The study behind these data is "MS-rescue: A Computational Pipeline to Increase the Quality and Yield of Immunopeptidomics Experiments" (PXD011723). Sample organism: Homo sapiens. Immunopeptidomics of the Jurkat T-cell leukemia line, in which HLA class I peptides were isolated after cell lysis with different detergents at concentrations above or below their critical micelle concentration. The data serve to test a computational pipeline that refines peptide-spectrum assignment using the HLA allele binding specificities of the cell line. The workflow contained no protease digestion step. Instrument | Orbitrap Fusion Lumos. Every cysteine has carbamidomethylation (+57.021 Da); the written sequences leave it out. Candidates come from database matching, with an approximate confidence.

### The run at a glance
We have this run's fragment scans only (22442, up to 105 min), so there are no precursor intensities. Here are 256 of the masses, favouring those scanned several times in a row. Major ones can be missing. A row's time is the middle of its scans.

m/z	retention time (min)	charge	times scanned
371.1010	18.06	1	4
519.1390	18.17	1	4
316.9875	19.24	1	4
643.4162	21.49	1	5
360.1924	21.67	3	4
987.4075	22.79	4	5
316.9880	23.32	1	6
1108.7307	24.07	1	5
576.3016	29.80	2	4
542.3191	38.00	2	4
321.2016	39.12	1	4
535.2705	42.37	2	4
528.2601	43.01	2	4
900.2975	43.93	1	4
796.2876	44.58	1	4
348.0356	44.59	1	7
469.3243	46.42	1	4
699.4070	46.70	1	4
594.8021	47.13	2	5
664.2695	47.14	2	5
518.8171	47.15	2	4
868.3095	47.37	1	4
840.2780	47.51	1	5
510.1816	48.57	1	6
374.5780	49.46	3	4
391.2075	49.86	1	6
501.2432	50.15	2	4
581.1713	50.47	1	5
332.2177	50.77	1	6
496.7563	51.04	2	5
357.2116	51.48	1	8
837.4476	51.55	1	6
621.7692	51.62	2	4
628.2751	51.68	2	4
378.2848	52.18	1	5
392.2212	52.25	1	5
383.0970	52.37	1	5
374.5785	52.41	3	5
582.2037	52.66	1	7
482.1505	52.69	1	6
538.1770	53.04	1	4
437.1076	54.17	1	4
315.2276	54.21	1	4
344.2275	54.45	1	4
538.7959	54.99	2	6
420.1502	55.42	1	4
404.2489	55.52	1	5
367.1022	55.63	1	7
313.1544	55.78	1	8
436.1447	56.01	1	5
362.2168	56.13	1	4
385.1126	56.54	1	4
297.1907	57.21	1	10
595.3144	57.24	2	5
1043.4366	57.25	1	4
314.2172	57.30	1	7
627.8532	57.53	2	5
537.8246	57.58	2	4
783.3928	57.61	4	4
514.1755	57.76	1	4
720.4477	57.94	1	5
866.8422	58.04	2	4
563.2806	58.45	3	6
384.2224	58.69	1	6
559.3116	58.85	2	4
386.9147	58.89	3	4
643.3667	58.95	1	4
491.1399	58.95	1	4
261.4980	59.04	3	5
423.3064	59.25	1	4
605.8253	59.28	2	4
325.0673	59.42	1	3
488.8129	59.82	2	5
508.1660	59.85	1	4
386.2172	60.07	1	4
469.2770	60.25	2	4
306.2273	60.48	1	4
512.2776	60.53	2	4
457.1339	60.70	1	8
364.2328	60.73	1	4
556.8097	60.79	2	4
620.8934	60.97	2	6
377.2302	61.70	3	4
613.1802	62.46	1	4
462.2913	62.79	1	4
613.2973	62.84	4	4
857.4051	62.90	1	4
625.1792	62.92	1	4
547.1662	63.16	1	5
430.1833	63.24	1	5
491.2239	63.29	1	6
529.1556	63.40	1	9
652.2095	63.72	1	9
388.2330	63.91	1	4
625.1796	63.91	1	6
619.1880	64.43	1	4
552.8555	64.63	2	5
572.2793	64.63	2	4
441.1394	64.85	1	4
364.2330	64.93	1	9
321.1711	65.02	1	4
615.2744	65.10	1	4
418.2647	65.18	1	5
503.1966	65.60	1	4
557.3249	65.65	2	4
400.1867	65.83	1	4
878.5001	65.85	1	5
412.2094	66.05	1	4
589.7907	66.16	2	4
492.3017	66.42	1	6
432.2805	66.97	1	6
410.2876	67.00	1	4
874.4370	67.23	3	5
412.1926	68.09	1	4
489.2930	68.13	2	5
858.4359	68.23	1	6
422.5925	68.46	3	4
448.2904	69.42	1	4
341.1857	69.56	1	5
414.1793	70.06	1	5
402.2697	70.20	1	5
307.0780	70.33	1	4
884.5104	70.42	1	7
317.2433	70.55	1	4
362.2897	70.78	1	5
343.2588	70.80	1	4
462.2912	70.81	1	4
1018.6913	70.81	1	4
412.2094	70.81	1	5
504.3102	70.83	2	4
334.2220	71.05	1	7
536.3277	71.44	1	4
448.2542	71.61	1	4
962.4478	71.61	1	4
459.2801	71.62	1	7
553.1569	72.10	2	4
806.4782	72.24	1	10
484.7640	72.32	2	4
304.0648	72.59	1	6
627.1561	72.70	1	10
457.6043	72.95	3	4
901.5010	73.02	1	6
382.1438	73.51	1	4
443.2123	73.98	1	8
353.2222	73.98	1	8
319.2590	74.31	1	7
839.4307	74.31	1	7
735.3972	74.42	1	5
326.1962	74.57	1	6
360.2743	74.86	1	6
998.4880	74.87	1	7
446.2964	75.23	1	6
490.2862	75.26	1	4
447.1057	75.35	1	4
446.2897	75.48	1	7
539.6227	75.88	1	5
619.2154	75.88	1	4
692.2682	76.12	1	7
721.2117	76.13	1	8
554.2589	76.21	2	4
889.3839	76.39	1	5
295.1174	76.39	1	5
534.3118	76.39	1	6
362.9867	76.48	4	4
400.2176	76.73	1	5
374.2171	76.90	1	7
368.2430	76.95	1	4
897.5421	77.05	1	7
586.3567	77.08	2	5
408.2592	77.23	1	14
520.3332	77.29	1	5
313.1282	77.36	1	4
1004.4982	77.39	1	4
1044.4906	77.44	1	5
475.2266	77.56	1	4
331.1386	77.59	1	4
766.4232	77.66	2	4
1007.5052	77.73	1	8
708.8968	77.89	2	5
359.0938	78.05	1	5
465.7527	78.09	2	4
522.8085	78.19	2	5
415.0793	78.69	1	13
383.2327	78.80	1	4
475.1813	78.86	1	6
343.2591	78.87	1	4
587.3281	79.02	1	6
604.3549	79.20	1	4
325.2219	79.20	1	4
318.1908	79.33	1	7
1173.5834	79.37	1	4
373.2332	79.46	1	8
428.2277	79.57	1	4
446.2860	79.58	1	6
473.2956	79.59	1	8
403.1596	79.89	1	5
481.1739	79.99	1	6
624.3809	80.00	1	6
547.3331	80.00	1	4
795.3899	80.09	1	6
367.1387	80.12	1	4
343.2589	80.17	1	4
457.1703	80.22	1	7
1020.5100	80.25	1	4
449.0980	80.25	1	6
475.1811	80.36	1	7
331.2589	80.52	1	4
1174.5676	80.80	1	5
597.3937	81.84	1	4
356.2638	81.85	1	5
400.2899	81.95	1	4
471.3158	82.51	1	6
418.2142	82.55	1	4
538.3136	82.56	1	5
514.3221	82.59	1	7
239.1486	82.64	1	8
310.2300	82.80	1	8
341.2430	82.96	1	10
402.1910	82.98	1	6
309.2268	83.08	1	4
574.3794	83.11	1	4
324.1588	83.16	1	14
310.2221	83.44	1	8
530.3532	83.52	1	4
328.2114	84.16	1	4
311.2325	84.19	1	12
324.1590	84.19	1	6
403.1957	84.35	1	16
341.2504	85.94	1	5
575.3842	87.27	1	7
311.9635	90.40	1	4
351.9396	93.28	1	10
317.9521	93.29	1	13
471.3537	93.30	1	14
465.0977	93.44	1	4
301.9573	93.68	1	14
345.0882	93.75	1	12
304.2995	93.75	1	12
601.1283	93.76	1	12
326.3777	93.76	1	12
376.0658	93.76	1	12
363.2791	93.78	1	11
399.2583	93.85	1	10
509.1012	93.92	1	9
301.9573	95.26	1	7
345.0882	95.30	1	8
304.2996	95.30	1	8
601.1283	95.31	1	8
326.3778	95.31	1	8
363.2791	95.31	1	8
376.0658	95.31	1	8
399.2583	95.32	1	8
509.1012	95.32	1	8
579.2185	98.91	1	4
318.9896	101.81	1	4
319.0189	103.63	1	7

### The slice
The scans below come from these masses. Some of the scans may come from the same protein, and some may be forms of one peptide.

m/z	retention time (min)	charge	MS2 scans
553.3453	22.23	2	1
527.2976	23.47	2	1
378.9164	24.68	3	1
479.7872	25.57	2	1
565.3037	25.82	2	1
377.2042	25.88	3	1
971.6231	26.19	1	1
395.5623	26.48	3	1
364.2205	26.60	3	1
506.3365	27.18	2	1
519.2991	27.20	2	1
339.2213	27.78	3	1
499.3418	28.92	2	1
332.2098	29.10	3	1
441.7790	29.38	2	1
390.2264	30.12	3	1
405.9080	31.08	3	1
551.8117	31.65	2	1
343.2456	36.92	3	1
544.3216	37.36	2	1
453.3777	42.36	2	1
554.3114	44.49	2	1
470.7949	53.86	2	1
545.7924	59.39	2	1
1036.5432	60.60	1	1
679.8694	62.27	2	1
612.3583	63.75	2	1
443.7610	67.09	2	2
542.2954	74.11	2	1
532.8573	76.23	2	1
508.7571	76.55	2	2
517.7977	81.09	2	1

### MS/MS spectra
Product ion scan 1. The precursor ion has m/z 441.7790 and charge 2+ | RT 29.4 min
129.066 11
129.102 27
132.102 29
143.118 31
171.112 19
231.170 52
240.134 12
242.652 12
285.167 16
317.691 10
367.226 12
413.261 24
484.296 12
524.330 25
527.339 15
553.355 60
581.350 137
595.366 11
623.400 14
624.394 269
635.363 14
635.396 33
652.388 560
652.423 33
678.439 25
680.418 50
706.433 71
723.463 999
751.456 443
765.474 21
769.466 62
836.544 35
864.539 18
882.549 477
Peak labels:
y1 +L: 132.102
y2 +V: 231.170
b2 +GA: 129.066
b3 +R: 285.167
b4 +K: 413.261
b6 +PA: 581.350
b7 +A: 652.388
b8 +V: 751.456
b7-17: 635.363
b7-18^2+: 317.691
b8-18^2+: 367.226
a6: 553.355
a7: 624.394
a8: 723.463
prec: 882.549
internal PAA: 240.134
Call: GARKPAAVL
Conf.: very strong, 99%
Protein: 5'-3' exoribonuclease 2 (XRN2, Q9H0D6)

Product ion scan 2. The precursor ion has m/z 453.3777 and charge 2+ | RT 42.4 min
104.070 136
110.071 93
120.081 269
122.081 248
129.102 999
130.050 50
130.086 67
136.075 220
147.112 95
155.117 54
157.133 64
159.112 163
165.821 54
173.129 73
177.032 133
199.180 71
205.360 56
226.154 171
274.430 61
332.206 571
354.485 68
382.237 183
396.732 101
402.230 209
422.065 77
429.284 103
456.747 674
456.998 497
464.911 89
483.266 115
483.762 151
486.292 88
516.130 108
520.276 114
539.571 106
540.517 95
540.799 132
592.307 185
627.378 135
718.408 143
Peak labels: none made
Call: unidentified

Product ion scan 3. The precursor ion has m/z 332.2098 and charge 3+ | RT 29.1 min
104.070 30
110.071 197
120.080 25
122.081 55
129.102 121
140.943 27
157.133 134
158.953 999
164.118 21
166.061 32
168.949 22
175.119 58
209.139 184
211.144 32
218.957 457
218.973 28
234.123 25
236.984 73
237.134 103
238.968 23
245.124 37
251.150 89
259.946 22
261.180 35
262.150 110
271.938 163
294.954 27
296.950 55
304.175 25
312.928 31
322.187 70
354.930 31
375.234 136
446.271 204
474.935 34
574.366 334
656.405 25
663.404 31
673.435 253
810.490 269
Peak labels:
y1 +R: 175.119
y2 +S: 262.150
y3 +L: 375.234
y4 +A: 446.271
y5 +K: 574.366
y6 +V: 673.435
y7 +H: 810.490
b3 +ALH: 322.187
y2-17: 245.124
y6-17: 656.405
b3-18: 304.175
a2: 157.133
internal HV-28: 209.139
internal HV: 237.134
internal LH: 251.150
imm(H): 110.071
Call: ALHVKALSR
Conf.: very strong, 99%
Protein: LETM1 domain-containing protein 1 (LETMD1, Q6P1Q0)

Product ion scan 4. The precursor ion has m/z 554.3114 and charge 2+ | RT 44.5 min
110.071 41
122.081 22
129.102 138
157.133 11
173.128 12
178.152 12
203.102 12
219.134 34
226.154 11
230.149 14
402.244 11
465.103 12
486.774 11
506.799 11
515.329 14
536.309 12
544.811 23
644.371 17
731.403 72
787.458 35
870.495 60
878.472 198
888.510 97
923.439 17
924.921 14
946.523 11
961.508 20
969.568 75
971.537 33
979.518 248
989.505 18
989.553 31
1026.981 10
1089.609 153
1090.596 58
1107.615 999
Peak labels:
y3 +LNR: 402.244
y4 +I: 515.329
y5 +E: 644.371
y6 +S: 731.403
y7 +F: 878.472
y8 +T: 979.518
b2 +KT: 230.149
y8-18: 961.508
prec: 1107.615
Call: KTFSEILNR
Conf.: very strong, 99%
Protein: Cytoplasmic dynein 1 heavy chain 1 (DYNC1H1, Q14204)

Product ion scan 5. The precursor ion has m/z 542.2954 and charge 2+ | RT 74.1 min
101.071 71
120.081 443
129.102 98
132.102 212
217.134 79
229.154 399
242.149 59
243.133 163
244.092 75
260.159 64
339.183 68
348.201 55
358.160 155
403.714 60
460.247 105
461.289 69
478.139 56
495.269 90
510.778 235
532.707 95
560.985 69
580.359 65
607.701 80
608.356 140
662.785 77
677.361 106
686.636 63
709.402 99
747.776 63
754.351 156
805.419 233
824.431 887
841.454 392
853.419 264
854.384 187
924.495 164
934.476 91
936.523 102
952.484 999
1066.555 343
Peak labels:
y1 +L: 132.102
y2 +Q: 260.159
y8: 936.523
b4: 495.269
b5 +L: 608.356
b6 +T: 709.402
b7 +D: 824.431
b8 +Q: 952.484
y2-18: 242.149
y2-17: 243.133
y3-17: 358.160
y8-17^2+: 460.247
b7-18^2+: 403.714
b8-18: 934.476
a2: 217.134
a5: 580.359
a8: 924.495
internal DQ: 244.092
internal PIH: 348.201
internal PIHL: 461.289
internal PIHLTD: 677.361
imm(Q): 101.071
imm(F): 120.081
Call: FPIHLTDQL
Conf.: very strong, 99%
Protein: DnaJ homolog subfamily C member 11 (DNAJC11, Q9NVH1)

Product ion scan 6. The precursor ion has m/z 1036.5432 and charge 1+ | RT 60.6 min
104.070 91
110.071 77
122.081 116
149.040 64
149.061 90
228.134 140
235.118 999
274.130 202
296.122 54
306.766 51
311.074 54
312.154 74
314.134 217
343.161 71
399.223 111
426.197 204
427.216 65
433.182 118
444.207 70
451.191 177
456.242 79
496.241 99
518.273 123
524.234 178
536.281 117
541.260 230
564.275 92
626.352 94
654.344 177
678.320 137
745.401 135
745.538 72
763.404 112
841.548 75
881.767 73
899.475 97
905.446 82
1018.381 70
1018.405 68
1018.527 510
Peak labels:
y8: 899.475
b2 +HP: 235.118
b4 +TD: 451.191
b5 +I: 564.275
b6 +N: 678.320
b8 +IN: 905.446
y2-18: 228.134
y4-17: 456.242
b4-18: 433.182
a5: 536.281
prec-18: 1018.527
internal PTD-18: 296.122
internal PTD: 314.134
internal DIN: 343.161
internal PTDI: 427.216
internal TDIN: 444.207
internal PTDIN: 541.260
internal PTDINI: 654.344
imm(H): 110.071
Call: HPTDININL
Conf.: very strong, 99%
Protein: Hedgehog-interacting protein (HHIP, Q96QV1)

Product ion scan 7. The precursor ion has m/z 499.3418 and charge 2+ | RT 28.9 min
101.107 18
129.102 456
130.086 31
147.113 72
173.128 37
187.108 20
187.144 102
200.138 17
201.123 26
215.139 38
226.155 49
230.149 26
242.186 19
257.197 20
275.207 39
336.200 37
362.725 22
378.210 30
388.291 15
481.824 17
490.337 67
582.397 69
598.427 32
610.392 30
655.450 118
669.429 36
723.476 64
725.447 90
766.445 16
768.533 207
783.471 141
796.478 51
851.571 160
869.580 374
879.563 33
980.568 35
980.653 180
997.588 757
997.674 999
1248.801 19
Peak labels:
y1 +K: 147.113
y2 +K: 275.207
y3 +L: 388.291
y5 +PI: 598.427
y6 +G: 655.450
y7 +L: 768.533
y8 +T: 869.580
b2 +KT: 230.149
b6: 610.392
b7 +L: 723.476
b8 +K: 851.571
y1-18: 129.102
y1-17: 130.086
y2-18: 257.197
a1: 101.107
a6: 582.397
prec-18^2+: 490.337
prec: 997.674
Call: KTLGPILKK
Conf.: very strong, 99%
Protein: Interferon-related developmental regulator 1 (IFRD1, O00458)

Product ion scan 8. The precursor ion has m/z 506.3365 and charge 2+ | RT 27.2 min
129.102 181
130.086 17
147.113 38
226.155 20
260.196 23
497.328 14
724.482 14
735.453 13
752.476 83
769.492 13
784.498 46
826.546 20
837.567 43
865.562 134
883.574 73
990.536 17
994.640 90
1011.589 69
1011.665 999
Peak labels:
y1 +K: 147.113
y2 +L: 260.196
y7: 784.498
y8 +V: 883.574
b7: 752.476
b8 +L: 865.562
y1-18: 129.102
y1-17: 130.086
b7-17: 735.453
a7: 724.482
a8: 837.567
prec-18^2+: 497.328
prec: 1011.665
Call: KVTRPAVLK
Conf.: very strong, 99%
Protein: Rho guanine nucleotide exchange factor 2 (ARHGEF2, Q92974)

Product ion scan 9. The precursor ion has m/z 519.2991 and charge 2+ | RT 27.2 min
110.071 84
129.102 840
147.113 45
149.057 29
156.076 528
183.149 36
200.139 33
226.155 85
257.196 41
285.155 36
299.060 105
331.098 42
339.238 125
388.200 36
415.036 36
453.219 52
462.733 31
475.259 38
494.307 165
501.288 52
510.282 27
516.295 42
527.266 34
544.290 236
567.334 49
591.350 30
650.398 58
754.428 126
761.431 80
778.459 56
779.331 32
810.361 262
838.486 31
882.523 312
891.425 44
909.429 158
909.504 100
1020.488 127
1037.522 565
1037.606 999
Peak labels:
y1 +H: 156.076
y4 +PLK: 494.307
y6 +GV: 650.398
y7 +Q: 778.459
y8 +M: 909.504
b3 +KMQ: 388.200
b5 +GV: 544.290
b7 +PL: 754.428
b8 +K: 882.523
y7-17: 761.431
b5-17: 527.266
a5: 516.295
internal QGV: 285.155
internal PLK: 339.238
imm(H): 110.071
Call: KMQGVPLKH
Conf.: very strong, 99%
Protein: DNA-binding protein SATB1 (SATB1, Q01826)

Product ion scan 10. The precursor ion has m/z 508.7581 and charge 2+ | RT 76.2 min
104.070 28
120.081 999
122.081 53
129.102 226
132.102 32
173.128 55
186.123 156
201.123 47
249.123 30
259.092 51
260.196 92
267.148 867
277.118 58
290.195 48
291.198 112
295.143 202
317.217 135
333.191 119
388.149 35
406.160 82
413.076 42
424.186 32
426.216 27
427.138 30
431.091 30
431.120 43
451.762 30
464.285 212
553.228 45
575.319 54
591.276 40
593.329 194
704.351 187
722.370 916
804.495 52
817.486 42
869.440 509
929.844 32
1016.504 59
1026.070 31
Peak labels:
y1 +L: 132.102
y2 +K: 260.196
y3 +G: 317.217
y4 +F: 464.285
y5 +E: 593.329
y6 +E: 722.370
y7 +F: 869.440
b2 +FF: 295.143
b3 +E: 424.186
b4 +E: 553.228
y5-18: 575.319
y7-18^2+: 426.216
a2: 267.148
prec: 1016.504
internal GK: 186.123
internal FE-28: 249.123
internal EE: 259.092
internal FE: 277.118
internal FGK: 333.191
internal FEE-18: 388.149
internal FEE: 406.160
imm(F): 120.081
Call: FFEEFGKL
Conf.: very strong, 99%
Protein: Inhibitor of Bruton tyrosine kinase (IBTK, Q9P2D0)

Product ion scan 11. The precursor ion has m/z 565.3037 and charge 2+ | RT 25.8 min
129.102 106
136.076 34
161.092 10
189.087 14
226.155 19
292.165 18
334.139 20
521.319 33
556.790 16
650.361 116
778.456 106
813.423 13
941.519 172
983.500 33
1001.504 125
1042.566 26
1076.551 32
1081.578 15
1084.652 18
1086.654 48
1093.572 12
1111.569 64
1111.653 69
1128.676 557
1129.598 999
Peak labels:
y4: 521.319
y5 +E: 650.361
y6 +K: 778.456
y7 +Y: 941.519
y8 +T: 1042.566
b2 +ST: 189.087
b8: 983.500
y1-18: 129.102
b3-18: 334.139
a2: 161.092
prec-17^2+: 556.790
prec: 1129.598
imm(Y): 136.076
Call: STYKEAFRK
Conf.: very strong, 99%
Protein: Phosphomevalonate kinase (PMVK, Q15126)

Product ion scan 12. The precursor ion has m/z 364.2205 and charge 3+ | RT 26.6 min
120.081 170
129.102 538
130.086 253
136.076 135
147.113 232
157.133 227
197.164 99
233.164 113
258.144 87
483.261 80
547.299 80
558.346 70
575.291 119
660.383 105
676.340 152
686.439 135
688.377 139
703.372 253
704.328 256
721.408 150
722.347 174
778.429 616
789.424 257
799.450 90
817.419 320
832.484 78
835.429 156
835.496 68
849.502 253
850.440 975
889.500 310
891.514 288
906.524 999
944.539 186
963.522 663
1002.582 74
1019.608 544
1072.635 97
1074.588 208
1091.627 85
Peak labels:
y1 +K: 147.113
y6: 835.496
y7 +A: 906.524
y8 +L: 1019.608
b6: 660.383
b8 +RQ: 944.539
y1-18: 129.102
y1-17: 130.086
y2-17: 258.144
y7-17: 889.500
y8-17: 1002.582
b7-17: 799.450
a2: 157.133
imm(F): 120.081
Call: ALATRFRQK
Conf.: very strong, 99%
Protein: Tumor necrosis factor alpha-induced protein 8-like protein 2 (TNFAIP8L2, Q6P589)

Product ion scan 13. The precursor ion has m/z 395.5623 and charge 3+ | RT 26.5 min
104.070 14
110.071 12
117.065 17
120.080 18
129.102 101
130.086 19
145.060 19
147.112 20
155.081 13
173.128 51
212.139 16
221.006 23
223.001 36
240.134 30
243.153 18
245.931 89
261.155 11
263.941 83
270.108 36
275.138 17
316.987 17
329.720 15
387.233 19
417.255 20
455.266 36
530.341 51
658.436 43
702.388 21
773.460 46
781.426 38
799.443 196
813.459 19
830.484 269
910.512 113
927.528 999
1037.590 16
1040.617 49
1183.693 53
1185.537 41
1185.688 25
Peak labels:
y1 +K: 147.112
y2 +N: 261.155
y3 +R: 417.255
y4 +I: 530.341
y5 +K: 658.436
y5^2+: 329.720
y6 +D: 773.460
y6^2+: 387.233
y7 +G: 830.484
y8 +P: 927.528
y9 +L: 1040.617
b2 +GS: 145.060
y1-18: 129.102
y1-17: 130.086
y7-17: 813.459
y8-17: 910.512
y8-18^2+: 455.266
b3-18: 240.134
a2: 117.065
internal PG: 155.081
internal PGD: 270.108
Call: GSLPGDKIRNK
Conf.: very strong, 99%
Protein: Protein PRR14L (PRR14L, Q5THK1)

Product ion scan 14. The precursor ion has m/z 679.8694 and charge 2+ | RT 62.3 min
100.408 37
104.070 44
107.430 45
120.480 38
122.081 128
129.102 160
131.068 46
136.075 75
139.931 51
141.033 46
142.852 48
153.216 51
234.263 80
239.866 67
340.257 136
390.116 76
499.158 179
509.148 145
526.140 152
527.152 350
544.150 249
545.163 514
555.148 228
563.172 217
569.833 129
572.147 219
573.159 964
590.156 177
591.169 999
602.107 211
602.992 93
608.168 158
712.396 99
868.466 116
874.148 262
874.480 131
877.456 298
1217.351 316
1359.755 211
Peak labels: none made
Call: no confident match

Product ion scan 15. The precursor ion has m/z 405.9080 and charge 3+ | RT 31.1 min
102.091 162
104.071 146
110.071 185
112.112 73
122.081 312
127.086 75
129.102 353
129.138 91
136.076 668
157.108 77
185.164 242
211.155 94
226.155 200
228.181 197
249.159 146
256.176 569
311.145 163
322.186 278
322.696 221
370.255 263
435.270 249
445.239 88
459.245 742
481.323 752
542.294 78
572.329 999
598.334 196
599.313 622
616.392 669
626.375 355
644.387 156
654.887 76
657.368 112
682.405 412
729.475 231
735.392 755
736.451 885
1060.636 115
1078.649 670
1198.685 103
Peak labels:
y3 +FRH: 459.245
y4 +I: 572.329
y5 +Y: 735.392
b2 +RV: 256.176
b4 +PK: 481.323
b5 +Y: 644.387
b5^2+: 322.696
b8 +IFR: 1060.636
b5-18: 626.375
a2: 228.181
a5: 616.392
internal PK: 226.155
imm(H): 110.071
imm(Y): 136.076
Call: RVPKYIFRH
Conf.: very strong, 99%
Protein: 5-aminolevulinate synthase, non-specific, mitochondrial (ALAS1, P13196)

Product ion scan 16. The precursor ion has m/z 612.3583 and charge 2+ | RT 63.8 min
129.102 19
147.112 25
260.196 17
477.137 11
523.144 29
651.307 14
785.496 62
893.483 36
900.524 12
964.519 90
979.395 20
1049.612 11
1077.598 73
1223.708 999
Peak labels:
y1 +K: 147.112
y2 +L: 260.196
y7: 785.496
y8 +D: 900.524
b8: 893.483
b9 +A: 964.519
b10 +L: 1077.598
y1-18: 129.102
a10: 1049.612
prec: 1223.708
Call: [Gln->pyro-Glu]-QVLDGRQLALK
Conf.: very strong, 99%
Protein: DNA polymerase delta catalytic subunit (POLD1, P28340)

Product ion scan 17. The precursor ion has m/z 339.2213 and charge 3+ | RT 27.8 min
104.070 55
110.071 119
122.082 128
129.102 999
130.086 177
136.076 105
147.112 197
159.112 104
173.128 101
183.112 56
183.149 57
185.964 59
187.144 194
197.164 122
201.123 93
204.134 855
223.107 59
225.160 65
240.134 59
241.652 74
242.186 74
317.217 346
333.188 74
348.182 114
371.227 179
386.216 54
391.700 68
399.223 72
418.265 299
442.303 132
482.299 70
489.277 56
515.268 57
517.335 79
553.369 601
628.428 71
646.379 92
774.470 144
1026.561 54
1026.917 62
Peak labels:
y1 +K: 147.112
y2 +G: 204.134
y3 +L: 317.217
y3^2+: 159.112
y4 +T: 418.265
y5 +V: 517.335
y6 +E: 646.379
y7 +K: 774.470
b2 +KI: 242.186
y1-18: 129.102
y1-17: 130.086
y4-17^2+: 201.123
b2-17: 225.160
b4-17: 482.299
b4-17^2+: 241.652
internal IKE: 371.227
Call: KIKEVTLGK
Conf.: very strong, 99%
Protein: Cell division control protein 6 homolog (CDC6, Q99741)

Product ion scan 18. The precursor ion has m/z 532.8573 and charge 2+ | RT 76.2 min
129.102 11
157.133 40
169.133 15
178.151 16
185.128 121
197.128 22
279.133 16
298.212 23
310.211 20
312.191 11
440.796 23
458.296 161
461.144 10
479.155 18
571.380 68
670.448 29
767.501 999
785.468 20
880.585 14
Peak labels:
y4: 458.296
y5 +I: 571.380
y6 +V: 670.448
y7 +P: 767.501
y8 +I: 880.585
y8^2+: 440.796
b2 +AL: 185.128
b3 +I: 298.212
y1-18: 129.102
a2: 157.133
internal PV-28: 169.133
internal PV: 197.128
internal IPV: 310.211
internal PIT: 312.191
Call: ALIPVIPITK
Conf.: very strong, 99%
Protein: Protein FAM117B (FAM117B, Q6P1L5)

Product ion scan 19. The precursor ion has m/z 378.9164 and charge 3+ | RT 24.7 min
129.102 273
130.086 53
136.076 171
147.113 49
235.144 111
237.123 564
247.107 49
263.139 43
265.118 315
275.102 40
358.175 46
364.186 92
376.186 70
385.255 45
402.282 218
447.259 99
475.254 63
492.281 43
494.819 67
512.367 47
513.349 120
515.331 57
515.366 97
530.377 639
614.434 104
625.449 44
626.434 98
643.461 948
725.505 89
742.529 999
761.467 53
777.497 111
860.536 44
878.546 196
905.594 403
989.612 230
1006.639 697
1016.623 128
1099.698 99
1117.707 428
Peak labels:
y1 +K: 147.113
y3 +RV: 402.282
y4 +K: 530.377
y5 +I: 643.461
y6 +V: 742.529
y7 +Y: 905.594
y8 +T: 1006.639
b4: 492.281
b8^2+: 494.819
y1-18: 129.102
y1-17: 130.086
y3-17: 385.255
y4-18: 512.367
y4-17: 513.349
y5-17: 626.434
y6-17: 725.505
y8-17: 989.612
b3-17: 376.186
b4-17: 475.254
internal YV-28: 235.144
internal TY-28: 237.123
internal TY-18: 247.107
internal YV: 263.139
internal TY: 265.118
internal TYV: 364.186
imm(Y): 136.076
Call: KTYVIKRVK
Conf.: very strong, 99%
Protein: Interferon-induced, double-stranded RNA-activated protein kinase (EIF2AK2, P19525)

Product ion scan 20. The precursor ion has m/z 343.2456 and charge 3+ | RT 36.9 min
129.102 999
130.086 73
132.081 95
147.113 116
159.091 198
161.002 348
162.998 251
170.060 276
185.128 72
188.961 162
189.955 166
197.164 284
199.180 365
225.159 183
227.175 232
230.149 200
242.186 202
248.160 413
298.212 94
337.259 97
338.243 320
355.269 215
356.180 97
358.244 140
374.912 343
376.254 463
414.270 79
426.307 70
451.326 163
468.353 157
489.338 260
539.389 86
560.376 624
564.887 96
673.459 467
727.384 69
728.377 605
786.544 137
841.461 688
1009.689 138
Peak labels:
y1 +K: 147.113
y2 +T: 248.160
y3 +K: 376.254
y4 +I: 489.338
y5 +A: 560.376
y6 +L: 673.459
y7 +L: 786.544
b2 +KL: 242.186
b3 +L: 355.269
b4 +L: 468.353
b5 +A: 539.389
y1-18: 129.102
y1-17: 130.086
y2-18: 230.149
y3-18: 358.244
b2-17: 225.159
b3-18: 337.259
b3-17: 338.243
b4-17: 451.326
internal LA: 185.128
internal LL-28: 199.180
internal LL: 227.175
internal LLA: 298.212
internal AIKT: 414.270
internal LAIK: 426.307
Call: KLLLAIKTK
Conf.: very strong, 99%
Protein: E3 ubiquitin-protein ligase UBR5 (UBR5, O95071)

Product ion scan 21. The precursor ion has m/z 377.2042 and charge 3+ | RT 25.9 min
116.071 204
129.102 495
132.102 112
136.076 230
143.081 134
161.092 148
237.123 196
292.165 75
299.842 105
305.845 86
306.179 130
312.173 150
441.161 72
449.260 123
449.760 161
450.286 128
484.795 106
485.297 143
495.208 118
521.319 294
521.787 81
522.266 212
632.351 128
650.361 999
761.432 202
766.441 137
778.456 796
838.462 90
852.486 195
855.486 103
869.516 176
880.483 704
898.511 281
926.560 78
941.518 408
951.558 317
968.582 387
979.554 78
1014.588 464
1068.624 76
Same neutral mass as scan 11, in a different charge state and at about the same time. The peaks in common include scan 11's y4, y5, y6 and y7.
Peak labels:
y3 +FRK: 450.286
y4 +A: 521.319
y5 +E: 650.361
y6 +K: 778.456
y7 +Y: 941.518
y8^2+ +T: 521.787
y1-18: 129.102
y5-18: 632.351
y6-17: 761.432
a2: 161.092
imm(Y): 136.076
Call: STYKEAFRK
Conf.: very strong, 99%
Protein: Phosphomevalonate kinase (PMVK, Q15126)

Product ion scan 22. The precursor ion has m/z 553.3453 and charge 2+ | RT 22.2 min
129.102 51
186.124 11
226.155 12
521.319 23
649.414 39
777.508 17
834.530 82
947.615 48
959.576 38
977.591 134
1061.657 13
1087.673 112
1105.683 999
Peak labels:
y4: 521.319
y5 +K: 649.414
y6 +K: 777.508
y7 +G: 834.530
y8 +I: 947.615
b9: 959.576
y1-18: 129.102
prec: 1105.683
Call: GTIGKKFARK
Conf.: very strong, 99%
Protein: M-phase phosphoprotein 6 (MPHOSPH6, Q99547)

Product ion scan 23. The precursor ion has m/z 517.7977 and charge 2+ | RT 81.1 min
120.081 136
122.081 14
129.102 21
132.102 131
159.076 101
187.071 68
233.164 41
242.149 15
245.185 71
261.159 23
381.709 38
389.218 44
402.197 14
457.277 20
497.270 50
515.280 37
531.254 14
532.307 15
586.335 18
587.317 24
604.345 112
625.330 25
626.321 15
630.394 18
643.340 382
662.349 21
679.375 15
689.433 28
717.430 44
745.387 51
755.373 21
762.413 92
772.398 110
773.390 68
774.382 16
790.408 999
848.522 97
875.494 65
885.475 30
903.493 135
Peak labels:
y1 +L: 132.102
y2 +I: 245.185
y7: 848.522
b2 +DA: 187.071
b4 +SK: 402.197
b5 +L: 515.280
b6 +Q: 643.340
b7 +F: 790.408
b8 +I: 903.493
b5-18: 497.270
b6-18: 625.330
b7-18: 772.398
b8-18: 885.475
a2: 159.076
a7: 762.413
a8: 875.494
internal FI-28: 233.164
internal LQ: 242.149
internal FI: 261.159
internal LQF: 389.218
internal SKLQ: 457.277
imm(F): 120.081
Call: DASKLQFIL
Conf.: very strong, 99%
Protein: Dynactin subunit 3 (DCTN3, O75935)

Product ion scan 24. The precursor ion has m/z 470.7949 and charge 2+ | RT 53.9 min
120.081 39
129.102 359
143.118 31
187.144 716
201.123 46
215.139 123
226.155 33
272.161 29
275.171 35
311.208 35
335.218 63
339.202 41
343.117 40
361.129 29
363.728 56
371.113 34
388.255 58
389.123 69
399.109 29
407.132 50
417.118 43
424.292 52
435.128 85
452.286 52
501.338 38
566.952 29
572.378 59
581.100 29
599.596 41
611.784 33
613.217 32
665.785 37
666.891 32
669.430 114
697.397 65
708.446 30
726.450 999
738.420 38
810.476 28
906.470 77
Peak labels:
y2 +QK: 275.171
y3 +L: 388.255
y4 +L: 501.338
y5 +A: 572.378
y6 +P: 669.430
y6^2+: 335.218
y7 +G: 726.450
y7^2+: 363.728
b2 +TL: 215.139
b3 +G: 272.161
y1-18: 129.102
a2: 187.144
internal LGPA: 339.202
Call: TLGPALLQK
Conf.: very strong, 99%
Protein: Beta-enolase (ENO3, P13929)

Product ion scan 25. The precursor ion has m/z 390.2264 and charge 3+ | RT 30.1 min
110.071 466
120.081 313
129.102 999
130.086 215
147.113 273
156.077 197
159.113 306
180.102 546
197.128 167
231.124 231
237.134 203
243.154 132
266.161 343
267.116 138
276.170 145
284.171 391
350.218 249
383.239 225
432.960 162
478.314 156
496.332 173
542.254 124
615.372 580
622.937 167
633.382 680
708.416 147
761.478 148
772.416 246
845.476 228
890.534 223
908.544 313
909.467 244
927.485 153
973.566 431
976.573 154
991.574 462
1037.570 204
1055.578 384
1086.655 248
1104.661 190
Peak labels:
y1 +K: 147.113
y2 +H: 284.171
y3 +V: 383.239
y5 +HL: 633.382
y6 +K: 761.478
y7 +F: 908.544
y8 +M[Oxidation]: 1055.578
y1-18: 129.102
y1-17: 130.086
y2-18: 266.161
y4-18: 478.314
b2-64: 197.128
internal HLV: 350.218
imm(H): 110.071
imm(F): 120.081
Call: LM[Oxidation]FKHLVHK
Conf.: very strong, 99%
Protein: Ribonucleoside-diphosphate reductase subunit M2 (RRM2, P31350)

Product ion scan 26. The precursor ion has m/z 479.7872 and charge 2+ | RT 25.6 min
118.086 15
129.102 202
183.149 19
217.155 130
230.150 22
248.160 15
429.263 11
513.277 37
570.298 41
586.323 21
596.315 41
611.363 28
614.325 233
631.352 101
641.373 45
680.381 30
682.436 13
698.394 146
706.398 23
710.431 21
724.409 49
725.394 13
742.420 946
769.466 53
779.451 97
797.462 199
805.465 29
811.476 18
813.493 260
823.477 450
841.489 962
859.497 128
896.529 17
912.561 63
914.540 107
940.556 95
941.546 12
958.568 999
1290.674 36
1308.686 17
Peak labels:
y1 +V: 118.086
y2 +V: 217.155
y8^2+: 429.263
b5: 513.277
b6 +T: 614.325
b7 +K: 742.420
b8 +V: 841.489
b6-18: 596.315
b7-18: 724.409
b7-17: 725.394
b8-18: 823.477
a8: 813.493
prec: 958.568
internal TK: 230.150
internal PRGTTK: 641.373
Call: TPRGTTKVV
Conf.: very strong, 99%
Protein: Zinc finger MYM-type protein 3 (ZMYM3, Q14202)

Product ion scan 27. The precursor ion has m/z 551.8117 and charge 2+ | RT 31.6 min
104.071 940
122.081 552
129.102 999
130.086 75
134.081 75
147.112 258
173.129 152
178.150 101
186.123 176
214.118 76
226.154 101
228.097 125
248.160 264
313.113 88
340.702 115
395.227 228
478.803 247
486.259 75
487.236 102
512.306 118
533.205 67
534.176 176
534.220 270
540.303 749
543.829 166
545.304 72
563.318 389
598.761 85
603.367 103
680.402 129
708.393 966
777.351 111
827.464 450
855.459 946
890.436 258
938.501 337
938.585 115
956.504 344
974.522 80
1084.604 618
Peak labels:
y1 +K: 147.112
y2 +T: 248.160
y3 +F: 395.227
y5 +PA: 563.318
b4: 540.303
b6 +PA: 708.393
b7 +F: 855.459
b8 +T: 956.504
y1-18: 129.102
y1-17: 130.086
y5-18: 545.304
b8-18: 938.501
a4: 512.306
a6: 680.402
a7: 827.464
Call: RVFHPAFTK
Conf.: very strong, 98%
Protein: Growth hormone-inducible transmembrane protein (GHITM, Q9H3K2)

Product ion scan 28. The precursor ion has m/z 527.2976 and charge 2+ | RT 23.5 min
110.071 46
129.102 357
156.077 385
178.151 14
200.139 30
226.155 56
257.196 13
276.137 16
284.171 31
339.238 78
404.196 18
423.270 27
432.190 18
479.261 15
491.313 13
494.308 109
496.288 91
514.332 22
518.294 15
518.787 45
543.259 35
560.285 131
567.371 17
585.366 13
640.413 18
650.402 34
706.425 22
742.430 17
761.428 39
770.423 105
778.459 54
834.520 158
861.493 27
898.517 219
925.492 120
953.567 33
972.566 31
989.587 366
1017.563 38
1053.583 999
Relative to scan 9, this peptide measures about 16.00 Da heavier. The peaks in common include scan 9's y1, y4, y6 and y7. Shifted by that mass: scan 9's b3 to 404.196, b5 to 560.285, b7 to 770.423, b8 to 898.517, y8 to 925.492.
Peak labels:
y1 +H: 156.077
y2 +K: 284.171
y4 +PL: 494.308
y6 +GV: 650.402
y7 +Q: 778.459
y8 +M[Oxidation]: 925.492
b2 +KM[Oxidation]: 276.137
b3 +Q: 404.196
b5 +GV: 560.285
b7 +PL: 770.423
b8 +K: 898.517
y7-17: 761.428
y8-64: 861.493
b5-64: 496.288
b5-17: 543.259
b7-64: 706.425
b8-64: 834.520
a7: 742.430
prec-18^2+: 518.294
prec-17^2+: 518.787
prec: 1053.583
internal PLK: 339.238
internal M[Oxidation]QGV: 432.190
imm(H): 110.071
Call: KM[Oxidation]QGVPLKH
Conf.: very strong, 99%
Protein: DNA-binding protein SATB1 (SATB1, Q01826)

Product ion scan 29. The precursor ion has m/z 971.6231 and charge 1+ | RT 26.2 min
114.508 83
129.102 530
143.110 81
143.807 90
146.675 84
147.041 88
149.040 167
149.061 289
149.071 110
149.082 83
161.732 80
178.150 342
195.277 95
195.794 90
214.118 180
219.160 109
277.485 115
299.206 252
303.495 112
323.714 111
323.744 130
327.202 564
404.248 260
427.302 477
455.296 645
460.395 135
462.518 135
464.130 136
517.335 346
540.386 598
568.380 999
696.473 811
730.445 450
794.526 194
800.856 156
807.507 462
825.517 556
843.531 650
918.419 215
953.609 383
Peak labels:
y3 +KEK: 404.248
y4 +I: 517.335
y7 +GGV: 730.445
y8 +L: 843.531
b3 +KLG: 299.206
b5 +GV: 455.296
b6 +I: 568.380
b7 +K: 696.473
b8 +E: 825.517
y1-18: 129.102
b8-18: 807.507
a5: 427.302
a6: 540.386
prec-18: 953.609
internal GGV: 214.118
internal LGGV: 327.202
Call: KLGGVIKEK
Conf.: very strong, 99%
Protein: Nucleolar protein 58 (NOP58, Q9Y2X3)

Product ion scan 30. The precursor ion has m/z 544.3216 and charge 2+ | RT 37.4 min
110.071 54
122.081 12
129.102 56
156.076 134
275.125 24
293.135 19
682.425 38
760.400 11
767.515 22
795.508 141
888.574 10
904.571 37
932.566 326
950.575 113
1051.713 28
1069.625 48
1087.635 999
Peak labels:
y1 +H: 156.076
y2 +H: 293.135
b6: 682.425
b7 +L: 795.508
b8 +H: 932.566
y2-18: 275.125
a7: 767.515
a8: 904.571
prec: 1087.635
imm(H): 110.071
Call: RVAELILHH
Conf.: strong, 90%
Protein: Uncharacterized aarF domain-containing protein kinase 2 (ADCK2, Q7Z695)

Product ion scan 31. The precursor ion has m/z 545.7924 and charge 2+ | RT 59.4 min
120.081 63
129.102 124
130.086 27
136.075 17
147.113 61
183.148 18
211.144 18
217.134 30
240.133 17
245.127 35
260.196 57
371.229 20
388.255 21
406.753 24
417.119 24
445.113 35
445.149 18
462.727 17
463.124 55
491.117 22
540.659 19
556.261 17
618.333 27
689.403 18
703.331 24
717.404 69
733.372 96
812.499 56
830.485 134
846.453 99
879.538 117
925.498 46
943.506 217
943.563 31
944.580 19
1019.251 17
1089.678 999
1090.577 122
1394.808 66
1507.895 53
Peak labels:
y2 +KL: 260.196
y3 +Q: 388.255
y6 +TED: 733.372
y7 +L: 846.453
y8 +P: 943.506
b2 +FP: 245.127
b6: 703.331
y3-17: 371.229
y8-18: 925.498
a2: 217.134
prec: 1090.577
internal PLTED: 556.261
imm(F): 120.081
Call: FPLTEDQKL
Conf.: very strong, 99%
Protein: Bifunctional 3'-5' exonuclease/ATP-dependent helicase WRN (WRN, Q14191)

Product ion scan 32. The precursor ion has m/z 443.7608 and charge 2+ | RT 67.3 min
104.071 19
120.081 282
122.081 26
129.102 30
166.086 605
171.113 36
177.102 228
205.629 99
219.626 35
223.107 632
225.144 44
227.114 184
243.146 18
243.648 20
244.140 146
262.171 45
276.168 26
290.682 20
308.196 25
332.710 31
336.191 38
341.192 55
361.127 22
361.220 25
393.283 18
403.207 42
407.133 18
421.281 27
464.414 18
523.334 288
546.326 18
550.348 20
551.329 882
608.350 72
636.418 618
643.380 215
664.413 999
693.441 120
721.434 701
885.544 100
Peak labels:
y1 +F: 166.086
y2 +G: 223.107
y3 +L: 336.191
y5 +PL: 546.326
y6 +P: 643.380
b2 +SR: 244.140
b3 +P: 341.192
b4^2+ +P: 219.626
b5 +L: 551.329
b5^2+: 276.168
b6 +L: 664.413
b6^2+: 332.710
b7 +G: 721.434
b7^2+: 361.220
b2-17: 227.114
a5: 523.334
a6: 636.418
a7: 693.441
internal LG: 171.113
internal PPL: 308.196
internal PPLL: 421.281
imm(F): 120.081
Call: SRPPLLGF
Conf.: very strong, 99%
Protein: Ubiquitin-protein ligase E3B (UBE3B, Q7Z3V4) (or a close relative)

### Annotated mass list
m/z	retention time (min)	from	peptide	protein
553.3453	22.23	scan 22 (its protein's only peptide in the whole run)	GTIGKKFARK	MPHOSPH6 (rests on one peptide)
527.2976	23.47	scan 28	KM[Oxidation]QGVPLKH	SATB1
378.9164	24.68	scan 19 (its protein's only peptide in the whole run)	KTYVIKRVK	EIF2AK2 (rests on one peptide)
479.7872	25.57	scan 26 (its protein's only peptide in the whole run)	TPRGTTKVV	ZMYM3 (rests on one peptide)
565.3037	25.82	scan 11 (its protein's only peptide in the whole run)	STYKEAFRK	PMVK (rests on one peptide)
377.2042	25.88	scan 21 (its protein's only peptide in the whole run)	STYKEAFRK	PMVK (rests on one peptide)
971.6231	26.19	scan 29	KLGGVIKEK	NOP58
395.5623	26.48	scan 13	GSLPGDKIRNK	PRR14L
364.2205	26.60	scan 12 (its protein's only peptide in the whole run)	ALATRFRQK	TNFAIP8L2 (rests on one peptide)
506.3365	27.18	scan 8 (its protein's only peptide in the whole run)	KVTRPAVLK	ARHGEF2 (rests on one peptide)
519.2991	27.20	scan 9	KMQGVPLKH	SATB1
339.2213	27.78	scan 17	KIKEVTLGK	CDC6
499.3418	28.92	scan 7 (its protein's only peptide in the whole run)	KTLGPILKK	IFRD1 (rests on one peptide)
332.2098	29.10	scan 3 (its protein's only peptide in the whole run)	ALHVKALSR	LETMD1 (rests on one peptide)
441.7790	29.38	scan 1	GARKPAAVL	XRN2
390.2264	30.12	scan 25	LM[Oxidation]FKHLVHK	RRM2
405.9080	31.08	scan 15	RVPKYIFRH	ALAS1
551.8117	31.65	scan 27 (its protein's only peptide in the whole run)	RVFHPAFTK	GHITM (rests on one peptide)
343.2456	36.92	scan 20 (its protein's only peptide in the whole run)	KLLLAIKTK	UBR5 (rests on one peptide)
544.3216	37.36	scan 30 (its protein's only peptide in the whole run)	RVAELILHH	ADCK2 (rests on one peptide)
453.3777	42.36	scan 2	unassigned	-
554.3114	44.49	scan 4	KTFSEILNR	DYNC1H1
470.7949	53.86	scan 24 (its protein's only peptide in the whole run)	TLGPALLQK	ENO3 (rests on one peptide)
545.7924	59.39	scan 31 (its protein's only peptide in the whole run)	FPLTEDQKL	WRN (rests on one peptide)
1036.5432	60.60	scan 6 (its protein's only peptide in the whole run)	HPTDININL	HHIP (rests on one peptide)
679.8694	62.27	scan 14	unassigned	-
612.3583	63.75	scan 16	[Gln->pyro-Glu]-QVLDGRQLALK	POLD1
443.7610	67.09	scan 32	SRPPLLGF	UBE3B (or a close relative)
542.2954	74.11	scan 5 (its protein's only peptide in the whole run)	FPIHLTDQL	DNAJC11 (rests on one peptide)
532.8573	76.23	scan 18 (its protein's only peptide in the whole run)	ALIPVIPITK	FAM117B (rests on one peptide)
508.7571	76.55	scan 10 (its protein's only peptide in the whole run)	FFEEFGKL	IBTK (rests on one peptide)
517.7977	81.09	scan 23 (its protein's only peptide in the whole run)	DASKLQFIL	DCTN3 (rests on one peptide)